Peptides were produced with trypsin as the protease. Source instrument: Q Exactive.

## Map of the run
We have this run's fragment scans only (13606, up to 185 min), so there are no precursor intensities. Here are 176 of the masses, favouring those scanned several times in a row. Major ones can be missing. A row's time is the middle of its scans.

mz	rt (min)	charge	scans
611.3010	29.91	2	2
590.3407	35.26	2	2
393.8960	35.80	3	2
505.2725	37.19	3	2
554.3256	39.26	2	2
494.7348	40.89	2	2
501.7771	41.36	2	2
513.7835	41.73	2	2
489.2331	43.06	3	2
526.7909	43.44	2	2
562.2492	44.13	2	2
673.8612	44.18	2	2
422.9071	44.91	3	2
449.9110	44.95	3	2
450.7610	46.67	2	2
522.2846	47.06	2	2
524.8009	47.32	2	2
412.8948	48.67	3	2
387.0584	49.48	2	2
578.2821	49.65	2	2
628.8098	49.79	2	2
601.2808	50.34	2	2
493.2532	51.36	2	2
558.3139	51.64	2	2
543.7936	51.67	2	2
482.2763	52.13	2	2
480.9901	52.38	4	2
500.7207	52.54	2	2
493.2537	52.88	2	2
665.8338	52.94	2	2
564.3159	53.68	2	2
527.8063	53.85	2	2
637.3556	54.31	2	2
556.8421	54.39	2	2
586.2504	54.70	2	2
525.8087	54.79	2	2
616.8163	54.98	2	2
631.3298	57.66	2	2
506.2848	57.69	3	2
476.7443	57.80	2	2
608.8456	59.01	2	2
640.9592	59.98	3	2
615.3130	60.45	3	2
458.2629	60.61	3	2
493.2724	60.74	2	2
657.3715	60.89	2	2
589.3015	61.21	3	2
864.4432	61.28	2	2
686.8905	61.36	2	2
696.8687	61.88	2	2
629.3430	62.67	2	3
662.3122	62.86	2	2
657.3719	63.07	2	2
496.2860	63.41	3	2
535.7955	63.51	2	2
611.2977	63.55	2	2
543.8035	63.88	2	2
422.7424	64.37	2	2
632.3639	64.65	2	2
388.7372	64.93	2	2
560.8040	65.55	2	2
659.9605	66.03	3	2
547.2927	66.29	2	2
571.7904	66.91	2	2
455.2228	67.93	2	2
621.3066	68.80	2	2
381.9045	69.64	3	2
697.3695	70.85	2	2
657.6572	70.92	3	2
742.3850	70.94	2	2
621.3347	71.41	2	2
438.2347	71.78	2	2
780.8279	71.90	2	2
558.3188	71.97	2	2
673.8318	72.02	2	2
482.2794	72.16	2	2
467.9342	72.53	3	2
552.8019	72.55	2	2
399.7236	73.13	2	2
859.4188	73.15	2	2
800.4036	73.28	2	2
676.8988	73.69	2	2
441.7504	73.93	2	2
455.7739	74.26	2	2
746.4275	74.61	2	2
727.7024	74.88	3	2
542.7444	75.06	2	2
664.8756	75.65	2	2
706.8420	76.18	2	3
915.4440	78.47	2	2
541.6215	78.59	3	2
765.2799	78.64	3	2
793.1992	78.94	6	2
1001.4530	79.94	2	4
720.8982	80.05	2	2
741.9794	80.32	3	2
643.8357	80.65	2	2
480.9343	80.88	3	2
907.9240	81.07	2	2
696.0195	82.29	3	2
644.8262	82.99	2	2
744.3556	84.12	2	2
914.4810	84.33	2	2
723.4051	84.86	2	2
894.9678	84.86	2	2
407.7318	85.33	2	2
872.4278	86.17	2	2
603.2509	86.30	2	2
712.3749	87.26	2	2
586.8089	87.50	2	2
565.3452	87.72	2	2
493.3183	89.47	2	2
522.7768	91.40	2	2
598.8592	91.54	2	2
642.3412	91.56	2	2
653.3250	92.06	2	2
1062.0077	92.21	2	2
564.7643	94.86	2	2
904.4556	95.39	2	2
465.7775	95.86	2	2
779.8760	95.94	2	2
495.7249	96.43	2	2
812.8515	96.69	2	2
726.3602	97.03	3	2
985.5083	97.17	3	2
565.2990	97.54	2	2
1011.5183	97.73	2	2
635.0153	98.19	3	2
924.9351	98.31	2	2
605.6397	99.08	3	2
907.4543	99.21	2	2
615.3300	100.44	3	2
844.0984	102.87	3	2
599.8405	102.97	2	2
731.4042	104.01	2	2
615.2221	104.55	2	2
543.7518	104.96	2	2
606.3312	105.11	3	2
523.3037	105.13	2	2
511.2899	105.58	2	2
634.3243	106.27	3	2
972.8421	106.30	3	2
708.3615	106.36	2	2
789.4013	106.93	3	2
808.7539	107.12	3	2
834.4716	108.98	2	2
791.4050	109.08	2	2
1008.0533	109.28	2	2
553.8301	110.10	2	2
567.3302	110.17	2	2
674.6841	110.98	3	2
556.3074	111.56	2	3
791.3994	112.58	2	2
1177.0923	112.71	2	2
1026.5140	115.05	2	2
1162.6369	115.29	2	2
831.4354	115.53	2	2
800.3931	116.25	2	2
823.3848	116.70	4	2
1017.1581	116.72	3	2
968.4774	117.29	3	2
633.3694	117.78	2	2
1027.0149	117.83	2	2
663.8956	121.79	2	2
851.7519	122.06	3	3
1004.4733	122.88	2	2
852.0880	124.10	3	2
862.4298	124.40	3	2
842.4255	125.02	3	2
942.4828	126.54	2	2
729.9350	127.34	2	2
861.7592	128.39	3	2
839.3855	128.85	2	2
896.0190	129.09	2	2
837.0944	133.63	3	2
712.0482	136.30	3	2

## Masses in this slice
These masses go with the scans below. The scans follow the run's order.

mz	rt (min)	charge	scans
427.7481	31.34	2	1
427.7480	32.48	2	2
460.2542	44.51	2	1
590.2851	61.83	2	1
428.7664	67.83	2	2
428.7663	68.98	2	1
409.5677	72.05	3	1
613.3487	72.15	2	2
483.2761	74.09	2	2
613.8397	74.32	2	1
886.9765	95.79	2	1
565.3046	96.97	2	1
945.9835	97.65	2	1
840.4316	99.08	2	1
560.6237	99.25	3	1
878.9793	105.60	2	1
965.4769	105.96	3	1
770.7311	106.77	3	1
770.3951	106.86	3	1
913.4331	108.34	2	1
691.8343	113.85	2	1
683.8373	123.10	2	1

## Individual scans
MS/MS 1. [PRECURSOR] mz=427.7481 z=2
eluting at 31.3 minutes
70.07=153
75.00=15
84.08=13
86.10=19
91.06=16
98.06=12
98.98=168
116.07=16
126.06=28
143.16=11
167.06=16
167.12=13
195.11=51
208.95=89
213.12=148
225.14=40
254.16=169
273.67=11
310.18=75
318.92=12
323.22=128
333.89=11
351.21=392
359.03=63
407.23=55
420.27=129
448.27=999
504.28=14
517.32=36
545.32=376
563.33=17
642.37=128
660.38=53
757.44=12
Call: PPPPPPPR 70%
What each peak is:
70.07: immonium P
167.12: a2
195.11: b2
254.16: y2-H2O
351.21: y3-H2O
448.27: y4-H2O
563.33: y5
660.38: y6
757.44: y7

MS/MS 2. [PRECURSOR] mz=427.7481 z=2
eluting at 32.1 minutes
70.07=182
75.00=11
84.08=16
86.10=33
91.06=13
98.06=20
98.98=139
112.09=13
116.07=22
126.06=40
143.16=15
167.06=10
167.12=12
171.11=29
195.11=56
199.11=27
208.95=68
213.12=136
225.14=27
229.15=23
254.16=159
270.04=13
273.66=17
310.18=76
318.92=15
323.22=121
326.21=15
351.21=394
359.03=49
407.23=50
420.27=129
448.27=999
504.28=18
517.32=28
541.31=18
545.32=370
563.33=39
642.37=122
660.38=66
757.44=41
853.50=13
Call: PPPPPPPR 65%
What each peak is:
70.07: immonium P
112.09: immonium R-NH3
167.12: a2
195.11: b2
254.16: y2-H2O
351.21: y3-H2O
448.27: y4-H2O
563.33: y5
660.38: y6
757.44: y7

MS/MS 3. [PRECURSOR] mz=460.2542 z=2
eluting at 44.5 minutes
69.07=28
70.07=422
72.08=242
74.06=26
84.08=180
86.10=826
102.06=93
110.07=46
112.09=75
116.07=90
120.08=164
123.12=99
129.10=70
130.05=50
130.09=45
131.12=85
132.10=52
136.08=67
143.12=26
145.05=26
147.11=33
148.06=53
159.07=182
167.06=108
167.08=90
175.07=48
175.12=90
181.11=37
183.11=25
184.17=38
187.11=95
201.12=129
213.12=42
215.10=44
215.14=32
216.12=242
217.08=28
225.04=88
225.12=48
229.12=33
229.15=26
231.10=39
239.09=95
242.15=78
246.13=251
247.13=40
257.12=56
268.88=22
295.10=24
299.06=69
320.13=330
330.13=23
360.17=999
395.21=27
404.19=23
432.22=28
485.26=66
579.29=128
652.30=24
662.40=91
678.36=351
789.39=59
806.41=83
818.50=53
Call: IQVFQER 95%
What each peak is:
72.08: immonium V
86.10: immonium L/I
102.06: immonium E
112.09: immonium R-NH3
120.08: immonium F
175.12: y1
225.12: b2-NH3
242.15: b2
432.22: y3
579.29: y4
678.36: y5
789.39: y6-NH3
806.41: y6

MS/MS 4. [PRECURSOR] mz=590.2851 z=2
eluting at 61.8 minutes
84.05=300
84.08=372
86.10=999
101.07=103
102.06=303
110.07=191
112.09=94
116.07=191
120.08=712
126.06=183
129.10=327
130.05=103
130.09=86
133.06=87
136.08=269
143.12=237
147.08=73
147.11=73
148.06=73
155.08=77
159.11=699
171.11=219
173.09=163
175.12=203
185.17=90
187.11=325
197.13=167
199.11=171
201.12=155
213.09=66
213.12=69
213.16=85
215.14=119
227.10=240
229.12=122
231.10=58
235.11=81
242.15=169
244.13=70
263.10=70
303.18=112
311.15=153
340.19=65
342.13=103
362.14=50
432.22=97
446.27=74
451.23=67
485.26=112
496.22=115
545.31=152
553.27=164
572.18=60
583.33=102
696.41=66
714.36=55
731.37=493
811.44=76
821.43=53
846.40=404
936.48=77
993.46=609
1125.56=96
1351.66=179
Call: SVFDGELEAGR 99%
What each peak is:
84.05: immonium E-H2O
86.10: immonium L/I
102.06: immonium E
112.09: immonium R-NH3
120.08: immonium F
159.11: a2
175.12: y1
187.11: b2
235.11: int. FD-CO
263.10: int. FD
303.18: y3
432.22: y4
545.31: y5
731.37: y7
846.40: y8
993.46: y9

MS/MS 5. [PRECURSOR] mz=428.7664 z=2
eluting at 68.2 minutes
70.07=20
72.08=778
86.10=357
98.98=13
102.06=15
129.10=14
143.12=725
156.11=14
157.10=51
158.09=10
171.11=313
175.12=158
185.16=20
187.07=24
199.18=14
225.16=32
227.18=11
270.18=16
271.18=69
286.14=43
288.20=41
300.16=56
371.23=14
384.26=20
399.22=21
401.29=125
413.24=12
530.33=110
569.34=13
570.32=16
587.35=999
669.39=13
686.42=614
Call: GIVGEIIR 98%
What each peak is:
72.08: immonium V
86.10: immonium L/I
102.06: immonium E
129.10: int. VG-CO
143.12: a2
157.10: int. VG
158.09: y1-NH3
171.11: b2
175.12: y1
187.07: int. GE
199.18: int. II-CO
227.18: int. II
270.18: b3
271.18: y2-NH3
286.14: int. VGE
288.20: y2
300.16: int. GEI
384.26: y3-NH3
399.22: int. IVGE
401.29: y3
413.24: int. GEII
530.33: y4
570.32: y5-NH3
587.35: y5
669.39: y6-NH3
686.42: y6

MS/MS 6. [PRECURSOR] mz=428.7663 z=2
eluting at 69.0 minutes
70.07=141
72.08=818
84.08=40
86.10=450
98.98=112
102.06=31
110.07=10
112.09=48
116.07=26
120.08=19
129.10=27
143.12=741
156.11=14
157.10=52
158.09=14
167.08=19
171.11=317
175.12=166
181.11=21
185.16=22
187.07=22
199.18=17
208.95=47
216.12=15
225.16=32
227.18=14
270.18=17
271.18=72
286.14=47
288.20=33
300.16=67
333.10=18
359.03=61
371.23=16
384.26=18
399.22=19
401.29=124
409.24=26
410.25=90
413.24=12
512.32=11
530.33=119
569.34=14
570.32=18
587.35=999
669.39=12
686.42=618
Same precursor as scan 5. The peaks in common include scan 5's b2, b3, y1, y2, y3, y4, y5 and y6.
Call: GIVGEIIR 98%
What each peak is:
72.08: immonium V
86.10: immonium L/I
102.06: immonium E
112.09: immonium R-NH3
129.10: int. VG-CO
143.12: a2
157.10: int. VG
158.09: y1-NH3
171.11: b2
175.12: y1
187.07: int. GE
199.18: int. II-CO
227.18: int. II
270.18: b3
271.18: y2-NH3
286.14: int. VGE
288.20: y2
300.16: int. GEI
384.26: y3-NH3
399.22: int. IVGE
401.29: y3
413.24: int. GEII
512.32: y4-H2O
530.33: y4
569.34: y5-H2O
570.32: y5-NH3
587.35: y5
669.39: y6-NH3
686.42: y6

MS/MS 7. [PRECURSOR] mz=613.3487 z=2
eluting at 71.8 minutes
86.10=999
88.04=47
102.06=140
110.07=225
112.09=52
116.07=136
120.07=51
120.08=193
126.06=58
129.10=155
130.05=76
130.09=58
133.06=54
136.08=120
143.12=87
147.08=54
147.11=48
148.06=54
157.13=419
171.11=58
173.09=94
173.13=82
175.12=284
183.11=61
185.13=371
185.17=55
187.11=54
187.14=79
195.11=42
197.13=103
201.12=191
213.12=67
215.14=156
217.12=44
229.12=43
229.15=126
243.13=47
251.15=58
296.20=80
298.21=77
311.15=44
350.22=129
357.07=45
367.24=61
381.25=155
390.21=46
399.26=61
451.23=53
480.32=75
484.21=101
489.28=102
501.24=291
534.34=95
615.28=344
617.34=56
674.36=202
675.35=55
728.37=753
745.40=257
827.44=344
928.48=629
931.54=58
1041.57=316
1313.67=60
Call: AILTVLNPNDR 99%
What each peak is:
86.10: immonium L/I
88.04: immonium D
112.09: immonium R-NH3
157.13: a2
173.13: int. TV-CO
175.12: y1
183.11: int. TV-H2O
185.13: b2
187.14: int. LT-CO
197.13: int. LT-H2O
201.12: int. TV
215.14: int. LT
298.21: b3
381.25: b4-H2O
399.26: b4
480.32: b5-H2O
484.21: y4-NH3
501.24: y4
615.28: y5
728.37: y6
827.44: y7
928.48: y8
1041.57: y9

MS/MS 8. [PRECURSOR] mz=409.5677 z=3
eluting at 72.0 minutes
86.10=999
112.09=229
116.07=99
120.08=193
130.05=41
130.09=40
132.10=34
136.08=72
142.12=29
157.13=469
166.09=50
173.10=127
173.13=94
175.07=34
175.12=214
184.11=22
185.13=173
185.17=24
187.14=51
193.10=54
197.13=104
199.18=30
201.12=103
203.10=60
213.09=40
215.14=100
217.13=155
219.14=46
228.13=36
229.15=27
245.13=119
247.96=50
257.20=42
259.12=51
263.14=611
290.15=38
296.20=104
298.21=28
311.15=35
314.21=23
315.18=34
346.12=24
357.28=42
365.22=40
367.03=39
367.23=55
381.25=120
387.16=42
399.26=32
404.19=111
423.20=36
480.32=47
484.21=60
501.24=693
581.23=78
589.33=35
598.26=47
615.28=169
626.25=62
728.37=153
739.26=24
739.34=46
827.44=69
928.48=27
Call: AILTVLNPNDR at M+1 99%
What each peak is:
86.10: immonium L/I
112.09: immonium R-NH3
157.13: a2
173.13: int. TV-CO
175.12: y1
185.13: b2
187.14: int. LT-CO
197.13: int. LT-H2O
201.12: int. TV
215.14: int. LT
228.13: int. LN
290.15: y2
296.20: int. LTV-H2O
298.21: b3
314.21: int. LTV
381.25: b4-H2O
387.16: y3-NH3
399.26: b4
404.19: y3
480.32: b5-H2O
484.21: y4-NH3
501.24: y4
598.26: y5-NH3
615.28: y5
728.37: y6
827.44: y7
928.48: y8

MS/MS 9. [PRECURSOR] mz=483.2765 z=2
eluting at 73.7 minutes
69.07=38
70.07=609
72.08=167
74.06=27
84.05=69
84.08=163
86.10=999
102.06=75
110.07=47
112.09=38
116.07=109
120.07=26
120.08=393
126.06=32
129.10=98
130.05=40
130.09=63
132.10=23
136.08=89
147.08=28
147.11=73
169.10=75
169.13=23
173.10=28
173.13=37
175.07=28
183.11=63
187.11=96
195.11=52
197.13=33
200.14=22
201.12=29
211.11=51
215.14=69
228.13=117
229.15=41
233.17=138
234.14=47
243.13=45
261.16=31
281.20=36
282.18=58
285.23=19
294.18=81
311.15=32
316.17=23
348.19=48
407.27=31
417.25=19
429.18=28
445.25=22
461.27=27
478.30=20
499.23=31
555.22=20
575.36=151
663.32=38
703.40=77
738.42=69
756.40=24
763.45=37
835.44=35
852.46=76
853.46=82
Call: LFMLINSK 90%
What each peak is:
84.08: immonium K-NH3
86.10: immonium L/I
120.08: immonium F
129.10: y1-H2O
130.09: y1-NH3
147.11: y1
233.17: a2
234.14: y2
261.16: b2
348.19: y3
461.27: y4
835.44: y7-NH3
852.46: y7

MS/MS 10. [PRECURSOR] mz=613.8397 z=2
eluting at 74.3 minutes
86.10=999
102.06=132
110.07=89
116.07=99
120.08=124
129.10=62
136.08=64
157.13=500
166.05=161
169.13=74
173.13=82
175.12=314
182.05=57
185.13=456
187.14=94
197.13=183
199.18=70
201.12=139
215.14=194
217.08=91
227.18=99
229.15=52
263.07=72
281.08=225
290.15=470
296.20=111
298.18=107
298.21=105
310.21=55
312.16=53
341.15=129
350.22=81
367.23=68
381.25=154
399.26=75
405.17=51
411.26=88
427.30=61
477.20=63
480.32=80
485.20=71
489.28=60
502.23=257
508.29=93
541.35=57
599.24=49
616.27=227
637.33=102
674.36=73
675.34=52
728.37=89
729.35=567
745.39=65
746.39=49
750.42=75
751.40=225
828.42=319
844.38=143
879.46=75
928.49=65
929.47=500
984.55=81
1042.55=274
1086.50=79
Relative to scan 7, the neutral mass is about 0.98 Da heavier. Shared peaks include that scan's b2, b3, b4 and y1. Shifted by that mass: that scan's y4 to 502.23, y5 to 616.27, y6 to 729.35, y7 to 828.42, y8 to 929.47.
Call: AILTVLNPN(+0.98)DR 99%
What each peak is:
86.10: immonium L/I
157.13: a2
173.13: int. TV-CO
175.12: y1
185.13: b2
187.14: int. LT-CO
197.13: int. LT-H2O
199.18: int. IL-CO
201.12: int. TV
215.14: int. LT
227.18: int. IL
290.15: y2
298.21: b3
381.25: b4-H2O
399.26: b4
405.17: y3
480.32: b5-H2O
485.20: y4-NH3
502.23: y4
599.24: y5-NH3
616.27: y5
729.35: y6
828.42: y7
929.47: y8
1042.55: y9

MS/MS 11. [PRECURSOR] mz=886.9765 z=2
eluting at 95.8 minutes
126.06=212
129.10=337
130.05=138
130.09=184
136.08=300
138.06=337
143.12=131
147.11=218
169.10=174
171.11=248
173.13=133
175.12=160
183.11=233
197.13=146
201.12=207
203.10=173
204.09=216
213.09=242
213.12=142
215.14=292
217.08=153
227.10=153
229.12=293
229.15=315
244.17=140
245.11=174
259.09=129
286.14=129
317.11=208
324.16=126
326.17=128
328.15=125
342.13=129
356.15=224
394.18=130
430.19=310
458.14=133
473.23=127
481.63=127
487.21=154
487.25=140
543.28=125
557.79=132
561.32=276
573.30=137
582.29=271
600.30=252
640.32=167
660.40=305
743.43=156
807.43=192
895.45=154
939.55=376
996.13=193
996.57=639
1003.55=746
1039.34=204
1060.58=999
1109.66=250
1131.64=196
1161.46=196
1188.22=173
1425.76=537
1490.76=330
Call: IGIGGSDLGPVM(+15.99)VTEALK 90%
What each peak is:
129.10: y1-H2O
130.09: y1-NH3
143.12: a2
147.11: y1
171.11: b2
286.14: int. DLG
317.11: int. GGSD
561.32: y5
582.29: b7-H2O
600.30: b7
660.40: y6
743.43: y7-CH4SO
807.43: y7
939.55: y9-CH4SO
996.57: y10-CH4SO
1003.55: y9
1060.58: y10
1109.66: y11-CH4SO
1425.76: y15-CH4SO

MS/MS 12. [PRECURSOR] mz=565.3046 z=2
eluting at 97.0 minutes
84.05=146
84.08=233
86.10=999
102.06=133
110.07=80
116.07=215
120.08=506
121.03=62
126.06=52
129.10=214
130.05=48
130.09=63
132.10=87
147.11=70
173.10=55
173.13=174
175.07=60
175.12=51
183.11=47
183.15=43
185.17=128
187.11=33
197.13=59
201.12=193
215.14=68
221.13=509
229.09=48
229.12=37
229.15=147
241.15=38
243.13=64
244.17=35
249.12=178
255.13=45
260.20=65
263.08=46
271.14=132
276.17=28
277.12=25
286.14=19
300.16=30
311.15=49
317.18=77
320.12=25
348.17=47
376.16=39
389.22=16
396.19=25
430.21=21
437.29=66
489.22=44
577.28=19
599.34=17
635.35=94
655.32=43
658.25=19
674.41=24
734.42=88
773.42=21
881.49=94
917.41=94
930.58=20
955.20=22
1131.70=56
Call: TFFVGGNFKL 65%
What each peak is:
84.08: immonium K-NH3
86.10: immonium L/I
120.08: immonium F
132.10: y1
221.13: a2
229.09: int. GGN
249.12: b2
260.20: y2
276.17: int. FK
376.16: int. GGNF
396.19: b3
635.35: y6
734.42: y7
881.49: y8

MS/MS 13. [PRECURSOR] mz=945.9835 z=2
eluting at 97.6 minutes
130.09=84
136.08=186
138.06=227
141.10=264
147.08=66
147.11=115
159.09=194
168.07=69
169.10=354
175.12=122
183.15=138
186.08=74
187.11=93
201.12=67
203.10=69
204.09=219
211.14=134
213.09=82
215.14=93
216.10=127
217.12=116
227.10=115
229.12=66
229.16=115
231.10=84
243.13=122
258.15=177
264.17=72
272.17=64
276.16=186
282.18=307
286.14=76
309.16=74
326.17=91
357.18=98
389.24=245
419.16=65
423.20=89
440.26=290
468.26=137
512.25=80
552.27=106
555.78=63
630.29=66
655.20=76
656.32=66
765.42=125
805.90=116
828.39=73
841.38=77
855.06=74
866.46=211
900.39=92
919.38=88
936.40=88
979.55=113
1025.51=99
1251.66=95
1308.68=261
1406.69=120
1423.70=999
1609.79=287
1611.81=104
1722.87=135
Call: APLWN(+0.98)GGSQITNYVIEK 99%
What each peak is:
130.09: y1-NH3
136.08: immonium Y
141.10: a2
147.11: y1
159.09: immonium W
169.10: b2
183.15: int. PL-CO
211.14: int. PL
215.14: int. IT
216.10: int. SQ
243.13: int. IE
258.15: y2-H2O
264.17: b3-H2O
276.16: y2
282.18: b3
389.24: y3
440.26: a4
468.26: b4
512.25: int. PLWN(+0.98)
765.42: y6
866.46: y7
979.55: y8
1025.51: b10
1251.66: y11
1308.68: y12
1406.69: y13-NH3
1423.70: y13
1609.79: y14
1722.87: y15

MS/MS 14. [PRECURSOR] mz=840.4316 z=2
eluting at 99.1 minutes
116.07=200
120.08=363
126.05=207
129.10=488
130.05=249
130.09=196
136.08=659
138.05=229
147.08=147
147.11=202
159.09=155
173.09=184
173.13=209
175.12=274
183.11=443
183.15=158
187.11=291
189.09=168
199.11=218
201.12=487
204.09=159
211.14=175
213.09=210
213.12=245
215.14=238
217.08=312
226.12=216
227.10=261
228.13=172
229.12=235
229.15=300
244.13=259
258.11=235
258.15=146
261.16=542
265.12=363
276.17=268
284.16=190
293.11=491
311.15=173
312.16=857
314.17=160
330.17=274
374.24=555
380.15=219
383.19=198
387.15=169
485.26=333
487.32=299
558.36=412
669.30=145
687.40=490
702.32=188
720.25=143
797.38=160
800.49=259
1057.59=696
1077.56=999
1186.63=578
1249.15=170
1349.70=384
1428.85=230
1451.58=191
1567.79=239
Call: ISEYEEQLEALLNK at M+1 99%
What each peak is:
129.10: y1-H2O
130.09: y1-NH3
136.08: immonium Y
147.11: y1
173.13: a2
183.11: b2-H2O
189.09: int. SE-CO
201.12: b2
217.08: int. SE
228.13: int. LN
244.13: y2-NH3
258.11: int. EQ
261.16: y2
265.12: int. EY-CO
293.11: int. EY
312.16: b3-H2O
314.17: int. LEA
330.17: b3
374.24: y3
380.15: int. SEY
387.15: int. EEQ
487.32: y4
558.36: y5
687.40: y6
800.49: y7
1057.59: y9
1186.63: y10
1349.70: y11

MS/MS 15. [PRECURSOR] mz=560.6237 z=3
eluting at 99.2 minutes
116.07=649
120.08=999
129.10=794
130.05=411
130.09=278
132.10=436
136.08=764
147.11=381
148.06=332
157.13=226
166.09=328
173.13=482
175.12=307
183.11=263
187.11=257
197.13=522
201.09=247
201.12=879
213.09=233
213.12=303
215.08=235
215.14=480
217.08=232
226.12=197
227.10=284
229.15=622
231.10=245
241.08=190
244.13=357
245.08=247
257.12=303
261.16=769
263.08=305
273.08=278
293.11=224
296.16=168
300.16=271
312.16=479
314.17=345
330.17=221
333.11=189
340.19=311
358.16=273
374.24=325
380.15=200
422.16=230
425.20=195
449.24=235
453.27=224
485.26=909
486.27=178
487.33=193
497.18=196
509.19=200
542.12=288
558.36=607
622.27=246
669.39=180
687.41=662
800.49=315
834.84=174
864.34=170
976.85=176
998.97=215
Call: ISEYEEQLEALLNK at M+1 99%
What each peak is:
129.10: y1-H2O
130.09: y1-NH3
136.08: immonium Y
147.11: y1
173.13: a2
183.11: b2-H2O
201.12: b2
244.13: y2-NH3
261.16: y2
296.16: int. LEA-H2O
312.16: b3-H2O
314.17: int. LEA
330.17: b3
374.24: y3
380.15: int. SEY
422.16: int. EYE
487.33: y4
509.19: int. SEYE
558.36: y5
622.27: b5
669.39: y6-H2O
687.41: y6
800.49: y7

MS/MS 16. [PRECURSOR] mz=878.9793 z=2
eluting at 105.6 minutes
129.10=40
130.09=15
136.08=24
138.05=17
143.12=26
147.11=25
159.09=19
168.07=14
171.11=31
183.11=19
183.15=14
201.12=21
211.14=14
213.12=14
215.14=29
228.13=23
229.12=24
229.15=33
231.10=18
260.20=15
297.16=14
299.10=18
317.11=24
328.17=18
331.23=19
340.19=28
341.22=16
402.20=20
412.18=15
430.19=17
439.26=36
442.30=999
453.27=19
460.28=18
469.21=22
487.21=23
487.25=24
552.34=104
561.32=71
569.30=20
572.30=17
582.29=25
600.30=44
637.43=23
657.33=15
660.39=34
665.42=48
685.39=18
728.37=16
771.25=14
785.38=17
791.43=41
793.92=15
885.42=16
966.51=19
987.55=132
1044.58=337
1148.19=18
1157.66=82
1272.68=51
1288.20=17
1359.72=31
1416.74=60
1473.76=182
Compared with scan 11, the neutral mass is about 15.99 Da lighter. The peaks in common include scan 11's b2, b7, y1, y5 and y6. Shifted by that mass: scan 11's y7 to 791.43, y9 to 987.55, y10 to 1044.58.
Call: IGIGGSDLGPVMVTEALK 99%
What each peak is:
129.10: y1-H2O
130.09: y1-NH3
143.12: a2
147.11: y1
171.11: b2
183.11: int. VT-H2O
201.12: int. VT
228.13: int. GIG
229.12: int. DL
231.10: int. TE
260.20: y2
317.11: int. GGSD
328.17: int. PVM
331.23: y3
341.22: b4
460.28: y4
561.32: y5
572.30: a7
582.29: b7-H2O
600.30: b7
657.33: int. PVMVTE
660.39: y6
728.37: y15-H2O²⁺
791.43: y7
793.92: y16²⁺
987.55: y9
1044.58: y10
1157.66: y11
1272.68: y12
1359.72: y13
1416.74: y14
1473.76: y15

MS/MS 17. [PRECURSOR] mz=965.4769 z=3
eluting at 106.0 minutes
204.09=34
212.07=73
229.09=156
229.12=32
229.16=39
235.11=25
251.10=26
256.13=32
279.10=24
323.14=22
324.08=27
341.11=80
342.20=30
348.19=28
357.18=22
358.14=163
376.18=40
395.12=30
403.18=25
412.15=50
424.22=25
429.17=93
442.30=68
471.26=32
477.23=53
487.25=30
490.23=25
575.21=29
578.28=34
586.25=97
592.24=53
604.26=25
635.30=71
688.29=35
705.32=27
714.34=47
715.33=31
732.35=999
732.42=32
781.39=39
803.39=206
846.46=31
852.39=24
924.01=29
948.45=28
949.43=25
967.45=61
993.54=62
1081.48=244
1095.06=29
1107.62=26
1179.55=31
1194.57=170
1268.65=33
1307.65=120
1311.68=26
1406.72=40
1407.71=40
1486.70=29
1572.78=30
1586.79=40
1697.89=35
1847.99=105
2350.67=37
Call: NNEAYLFINDKYVLLDYAPGTTNDK at M+3 90%; or NNEAYLFIN(+0.98)DKYVLLDYAPGTTNDK at M+2 5%
Deamidation and a 13C precursor both add about 1 Da.
What each peak is (best match):
212.07: b2-NH3
229.09: b2
229.12: int. LD
235.11: int. AY
251.10: int. DY-CO
256.13: int. PGT
279.10: int. DY
341.11: b3-NH3
342.20: int. LLD
348.19: int. AYL
357.18: int. PGTT
358.14: b3
376.18: y3
412.15: b4-NH3
424.22: int. YLF
429.17: b4
471.26: int. INDK
477.23: y4
490.23: int. FIND
575.21: b5-NH3
578.28: y5
586.25: int. PGTTND
592.24: b5
635.30: y6
688.29: b6-NH3
705.32: b6
714.34: y7-H2O
715.33: y7-NH3
732.35: y7
803.39: y8
852.39: b7
948.45: b8-NH3
949.43: y9-NH3
1081.48: y10
1194.57: y11
1307.65: y12
1406.72: y13
1697.89: y15

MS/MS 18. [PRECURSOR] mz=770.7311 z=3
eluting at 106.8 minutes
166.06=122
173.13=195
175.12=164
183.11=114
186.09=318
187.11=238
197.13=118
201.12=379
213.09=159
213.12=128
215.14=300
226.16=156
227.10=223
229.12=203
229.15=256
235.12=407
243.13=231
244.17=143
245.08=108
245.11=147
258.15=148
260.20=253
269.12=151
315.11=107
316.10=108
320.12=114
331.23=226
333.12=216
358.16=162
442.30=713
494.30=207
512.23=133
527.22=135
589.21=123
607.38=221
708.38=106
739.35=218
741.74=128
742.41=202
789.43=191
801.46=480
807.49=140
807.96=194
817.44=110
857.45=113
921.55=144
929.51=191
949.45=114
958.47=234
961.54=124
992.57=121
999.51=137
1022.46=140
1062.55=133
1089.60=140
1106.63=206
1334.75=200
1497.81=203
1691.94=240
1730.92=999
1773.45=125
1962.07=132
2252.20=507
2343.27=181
Call: NAM(+15.99)FVPHYNLNANSILYALK at M+1 99%
What each peak is:
186.09: b2
260.20: y2
269.12: b3-CH4SO
315.11: b3-H2O
316.10: b3-NH3
331.23: y3
333.12: b3
494.30: y4
512.23: int. PHYN
607.38: y5
739.35: int. PHYNLN
807.49: y7
817.44: y14²⁺
857.45: y15-NH3²⁺
921.55: y8
992.57: y9
1062.55: y18²⁺
1089.60: y10-NH3
1106.63: y10
1730.92: y15

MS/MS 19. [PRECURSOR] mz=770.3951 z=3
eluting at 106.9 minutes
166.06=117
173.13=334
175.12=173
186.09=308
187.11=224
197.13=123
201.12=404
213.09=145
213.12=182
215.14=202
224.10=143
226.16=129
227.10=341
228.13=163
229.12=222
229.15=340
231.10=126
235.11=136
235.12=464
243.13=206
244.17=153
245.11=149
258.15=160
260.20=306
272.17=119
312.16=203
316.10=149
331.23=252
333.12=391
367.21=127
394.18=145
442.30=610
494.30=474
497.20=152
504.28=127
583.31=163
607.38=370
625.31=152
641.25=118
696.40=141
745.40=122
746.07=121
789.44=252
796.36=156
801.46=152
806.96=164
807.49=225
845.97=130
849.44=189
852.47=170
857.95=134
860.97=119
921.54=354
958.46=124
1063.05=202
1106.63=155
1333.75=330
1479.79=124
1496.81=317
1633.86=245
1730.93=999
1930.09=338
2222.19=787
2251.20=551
Call: NAM(+15.99)FVPHYNLNANSILYALK 99%
What each peak is:
186.09: b2
260.20: y2
316.10: b3-NH3
331.23: y3
333.12: b3
394.18: int. M(+15.99)FV
494.30: y4
607.38: y5
625.31: int. PHYNL
807.49: y7
921.54: y8
1106.63: y10
1333.75: y12
1479.79: y13-NH3
1496.81: y13
1633.86: y14
1730.93: y15

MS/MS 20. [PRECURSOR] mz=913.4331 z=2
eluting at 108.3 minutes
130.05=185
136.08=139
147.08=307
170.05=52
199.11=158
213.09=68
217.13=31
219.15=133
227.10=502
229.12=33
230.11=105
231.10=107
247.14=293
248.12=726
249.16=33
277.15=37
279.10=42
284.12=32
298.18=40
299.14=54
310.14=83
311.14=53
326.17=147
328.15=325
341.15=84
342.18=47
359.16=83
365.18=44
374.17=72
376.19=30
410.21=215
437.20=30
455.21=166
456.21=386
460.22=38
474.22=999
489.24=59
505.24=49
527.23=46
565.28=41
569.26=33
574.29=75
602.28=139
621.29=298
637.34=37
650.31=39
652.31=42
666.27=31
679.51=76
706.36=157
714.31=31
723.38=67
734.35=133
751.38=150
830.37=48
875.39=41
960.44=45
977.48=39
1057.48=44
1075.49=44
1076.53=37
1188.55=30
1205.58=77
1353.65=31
Call: VFYLGGNPEVEFPETQ 99%
What each peak is:
130.05: y1-NH3
136.08: immonium Y
147.08: y1
199.11: int. PE-CO
219.15: a2
227.10: int. PE
229.12: int. EV
230.11: y2-H2O
231.10: y2-NH3
247.14: b2
248.12: y2
249.16: int. YL-CO
277.15: int. YL
310.14: int. PET-H2O
311.14: int. FY
326.17: int. PEV
328.15: int. PET
341.15: int. NPE
342.18: int. LGGN
359.16: y3-H2O
374.17: int. EFP
376.19: int. VEF
410.21: b3
455.21: int. PEVE
456.21: y4-H2O
474.22: y4
602.28: int. PEVEF
621.29: y5
637.34: b6
723.38: a7
734.35: b7-NH3
751.38: b7
960.44: b9-NH3
977.48: b9
1057.48: y9-H2O
1075.49: y9
1188.55: b11-NH3
1205.58: b11

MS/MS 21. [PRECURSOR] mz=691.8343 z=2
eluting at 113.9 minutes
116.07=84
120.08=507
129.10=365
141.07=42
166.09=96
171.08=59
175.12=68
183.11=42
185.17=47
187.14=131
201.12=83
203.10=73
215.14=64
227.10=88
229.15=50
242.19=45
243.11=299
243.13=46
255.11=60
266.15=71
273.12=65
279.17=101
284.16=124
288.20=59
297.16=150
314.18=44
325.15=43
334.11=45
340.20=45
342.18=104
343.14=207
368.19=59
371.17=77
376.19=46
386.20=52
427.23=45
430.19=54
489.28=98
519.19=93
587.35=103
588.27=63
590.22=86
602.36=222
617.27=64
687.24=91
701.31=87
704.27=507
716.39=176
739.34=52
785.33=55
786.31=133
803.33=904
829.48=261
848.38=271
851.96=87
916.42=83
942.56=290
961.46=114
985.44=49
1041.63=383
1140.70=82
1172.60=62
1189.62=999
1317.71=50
Call: ADM(+15.99)GGAANVLATIY 80%
What each peak is:
334.11: b3
519.19: b6
590.22: b7
687.24: b8-NH3
704.27: b8
739.34: b9-CH4SO
785.33: b9-H2O
786.31: b9-NH3
803.33: b9
916.42: b10

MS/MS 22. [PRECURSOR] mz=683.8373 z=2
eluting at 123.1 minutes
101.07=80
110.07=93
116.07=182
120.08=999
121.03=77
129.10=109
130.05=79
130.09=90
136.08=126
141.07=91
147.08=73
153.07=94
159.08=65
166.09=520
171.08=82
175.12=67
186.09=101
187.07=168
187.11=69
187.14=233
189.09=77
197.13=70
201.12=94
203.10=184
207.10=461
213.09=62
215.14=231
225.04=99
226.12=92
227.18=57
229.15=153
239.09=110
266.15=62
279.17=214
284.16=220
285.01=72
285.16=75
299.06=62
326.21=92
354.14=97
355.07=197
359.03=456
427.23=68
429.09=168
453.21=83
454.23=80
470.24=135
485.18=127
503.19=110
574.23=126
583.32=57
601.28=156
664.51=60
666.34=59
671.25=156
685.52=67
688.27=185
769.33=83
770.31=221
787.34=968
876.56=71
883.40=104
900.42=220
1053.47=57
Call: ADMGGAANVLATIY 85%
What each peak is:
136.08: immonium Y
159.08: a2
186.09: int. GGA
187.07: b2
285.16: int. ANV
485.18: b6-H2O
503.19: b6
574.23: b7
671.25: b8-NH3
688.27: b8
769.33: b9-H2O
770.31: b9-NH3
787.34: b9
883.40: b10-NH3
900.42: b10

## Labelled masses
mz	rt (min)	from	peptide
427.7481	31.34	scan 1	PPPPPPPR (uncertain)
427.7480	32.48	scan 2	PPPPPPPR (uncertain)
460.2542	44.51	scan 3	IQVFQER
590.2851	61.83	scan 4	SVFDGELEAGR
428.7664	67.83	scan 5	GIVGEIIR
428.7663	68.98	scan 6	GIVGEIIR
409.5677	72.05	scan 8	AILTVLNPNDR at M+1
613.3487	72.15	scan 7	AILTVLNPNDR
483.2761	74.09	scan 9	LFMLINSK
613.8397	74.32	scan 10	AILTVLNPN(+0.98)DR
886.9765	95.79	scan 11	IGIGGSDLGPVM(+15.99)VTEALK
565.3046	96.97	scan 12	TFFVGGNFKL (uncertain)
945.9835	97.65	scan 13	APLWN(+0.98)GGSQITNYVIEK
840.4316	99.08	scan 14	ISEYEEQLEALLNK at M+1
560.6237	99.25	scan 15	ISEYEEQLEALLNK at M+1
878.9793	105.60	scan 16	IGIGGSDLGPVMVTEALK
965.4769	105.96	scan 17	NNEAYLFINDKYVLLDYAPGTTNDK at M+3
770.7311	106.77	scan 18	NAM(+15.99)FVPHYNLNANSILYALK at M+1
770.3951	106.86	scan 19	NAM(+15.99)FVPHYNLNANSILYALK
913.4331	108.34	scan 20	VFYLGGNPEVEFPETQ
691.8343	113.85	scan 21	ADM(+15.99)GGAANVLATIY (uncertain)
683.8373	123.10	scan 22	ADMGGAANVLATIY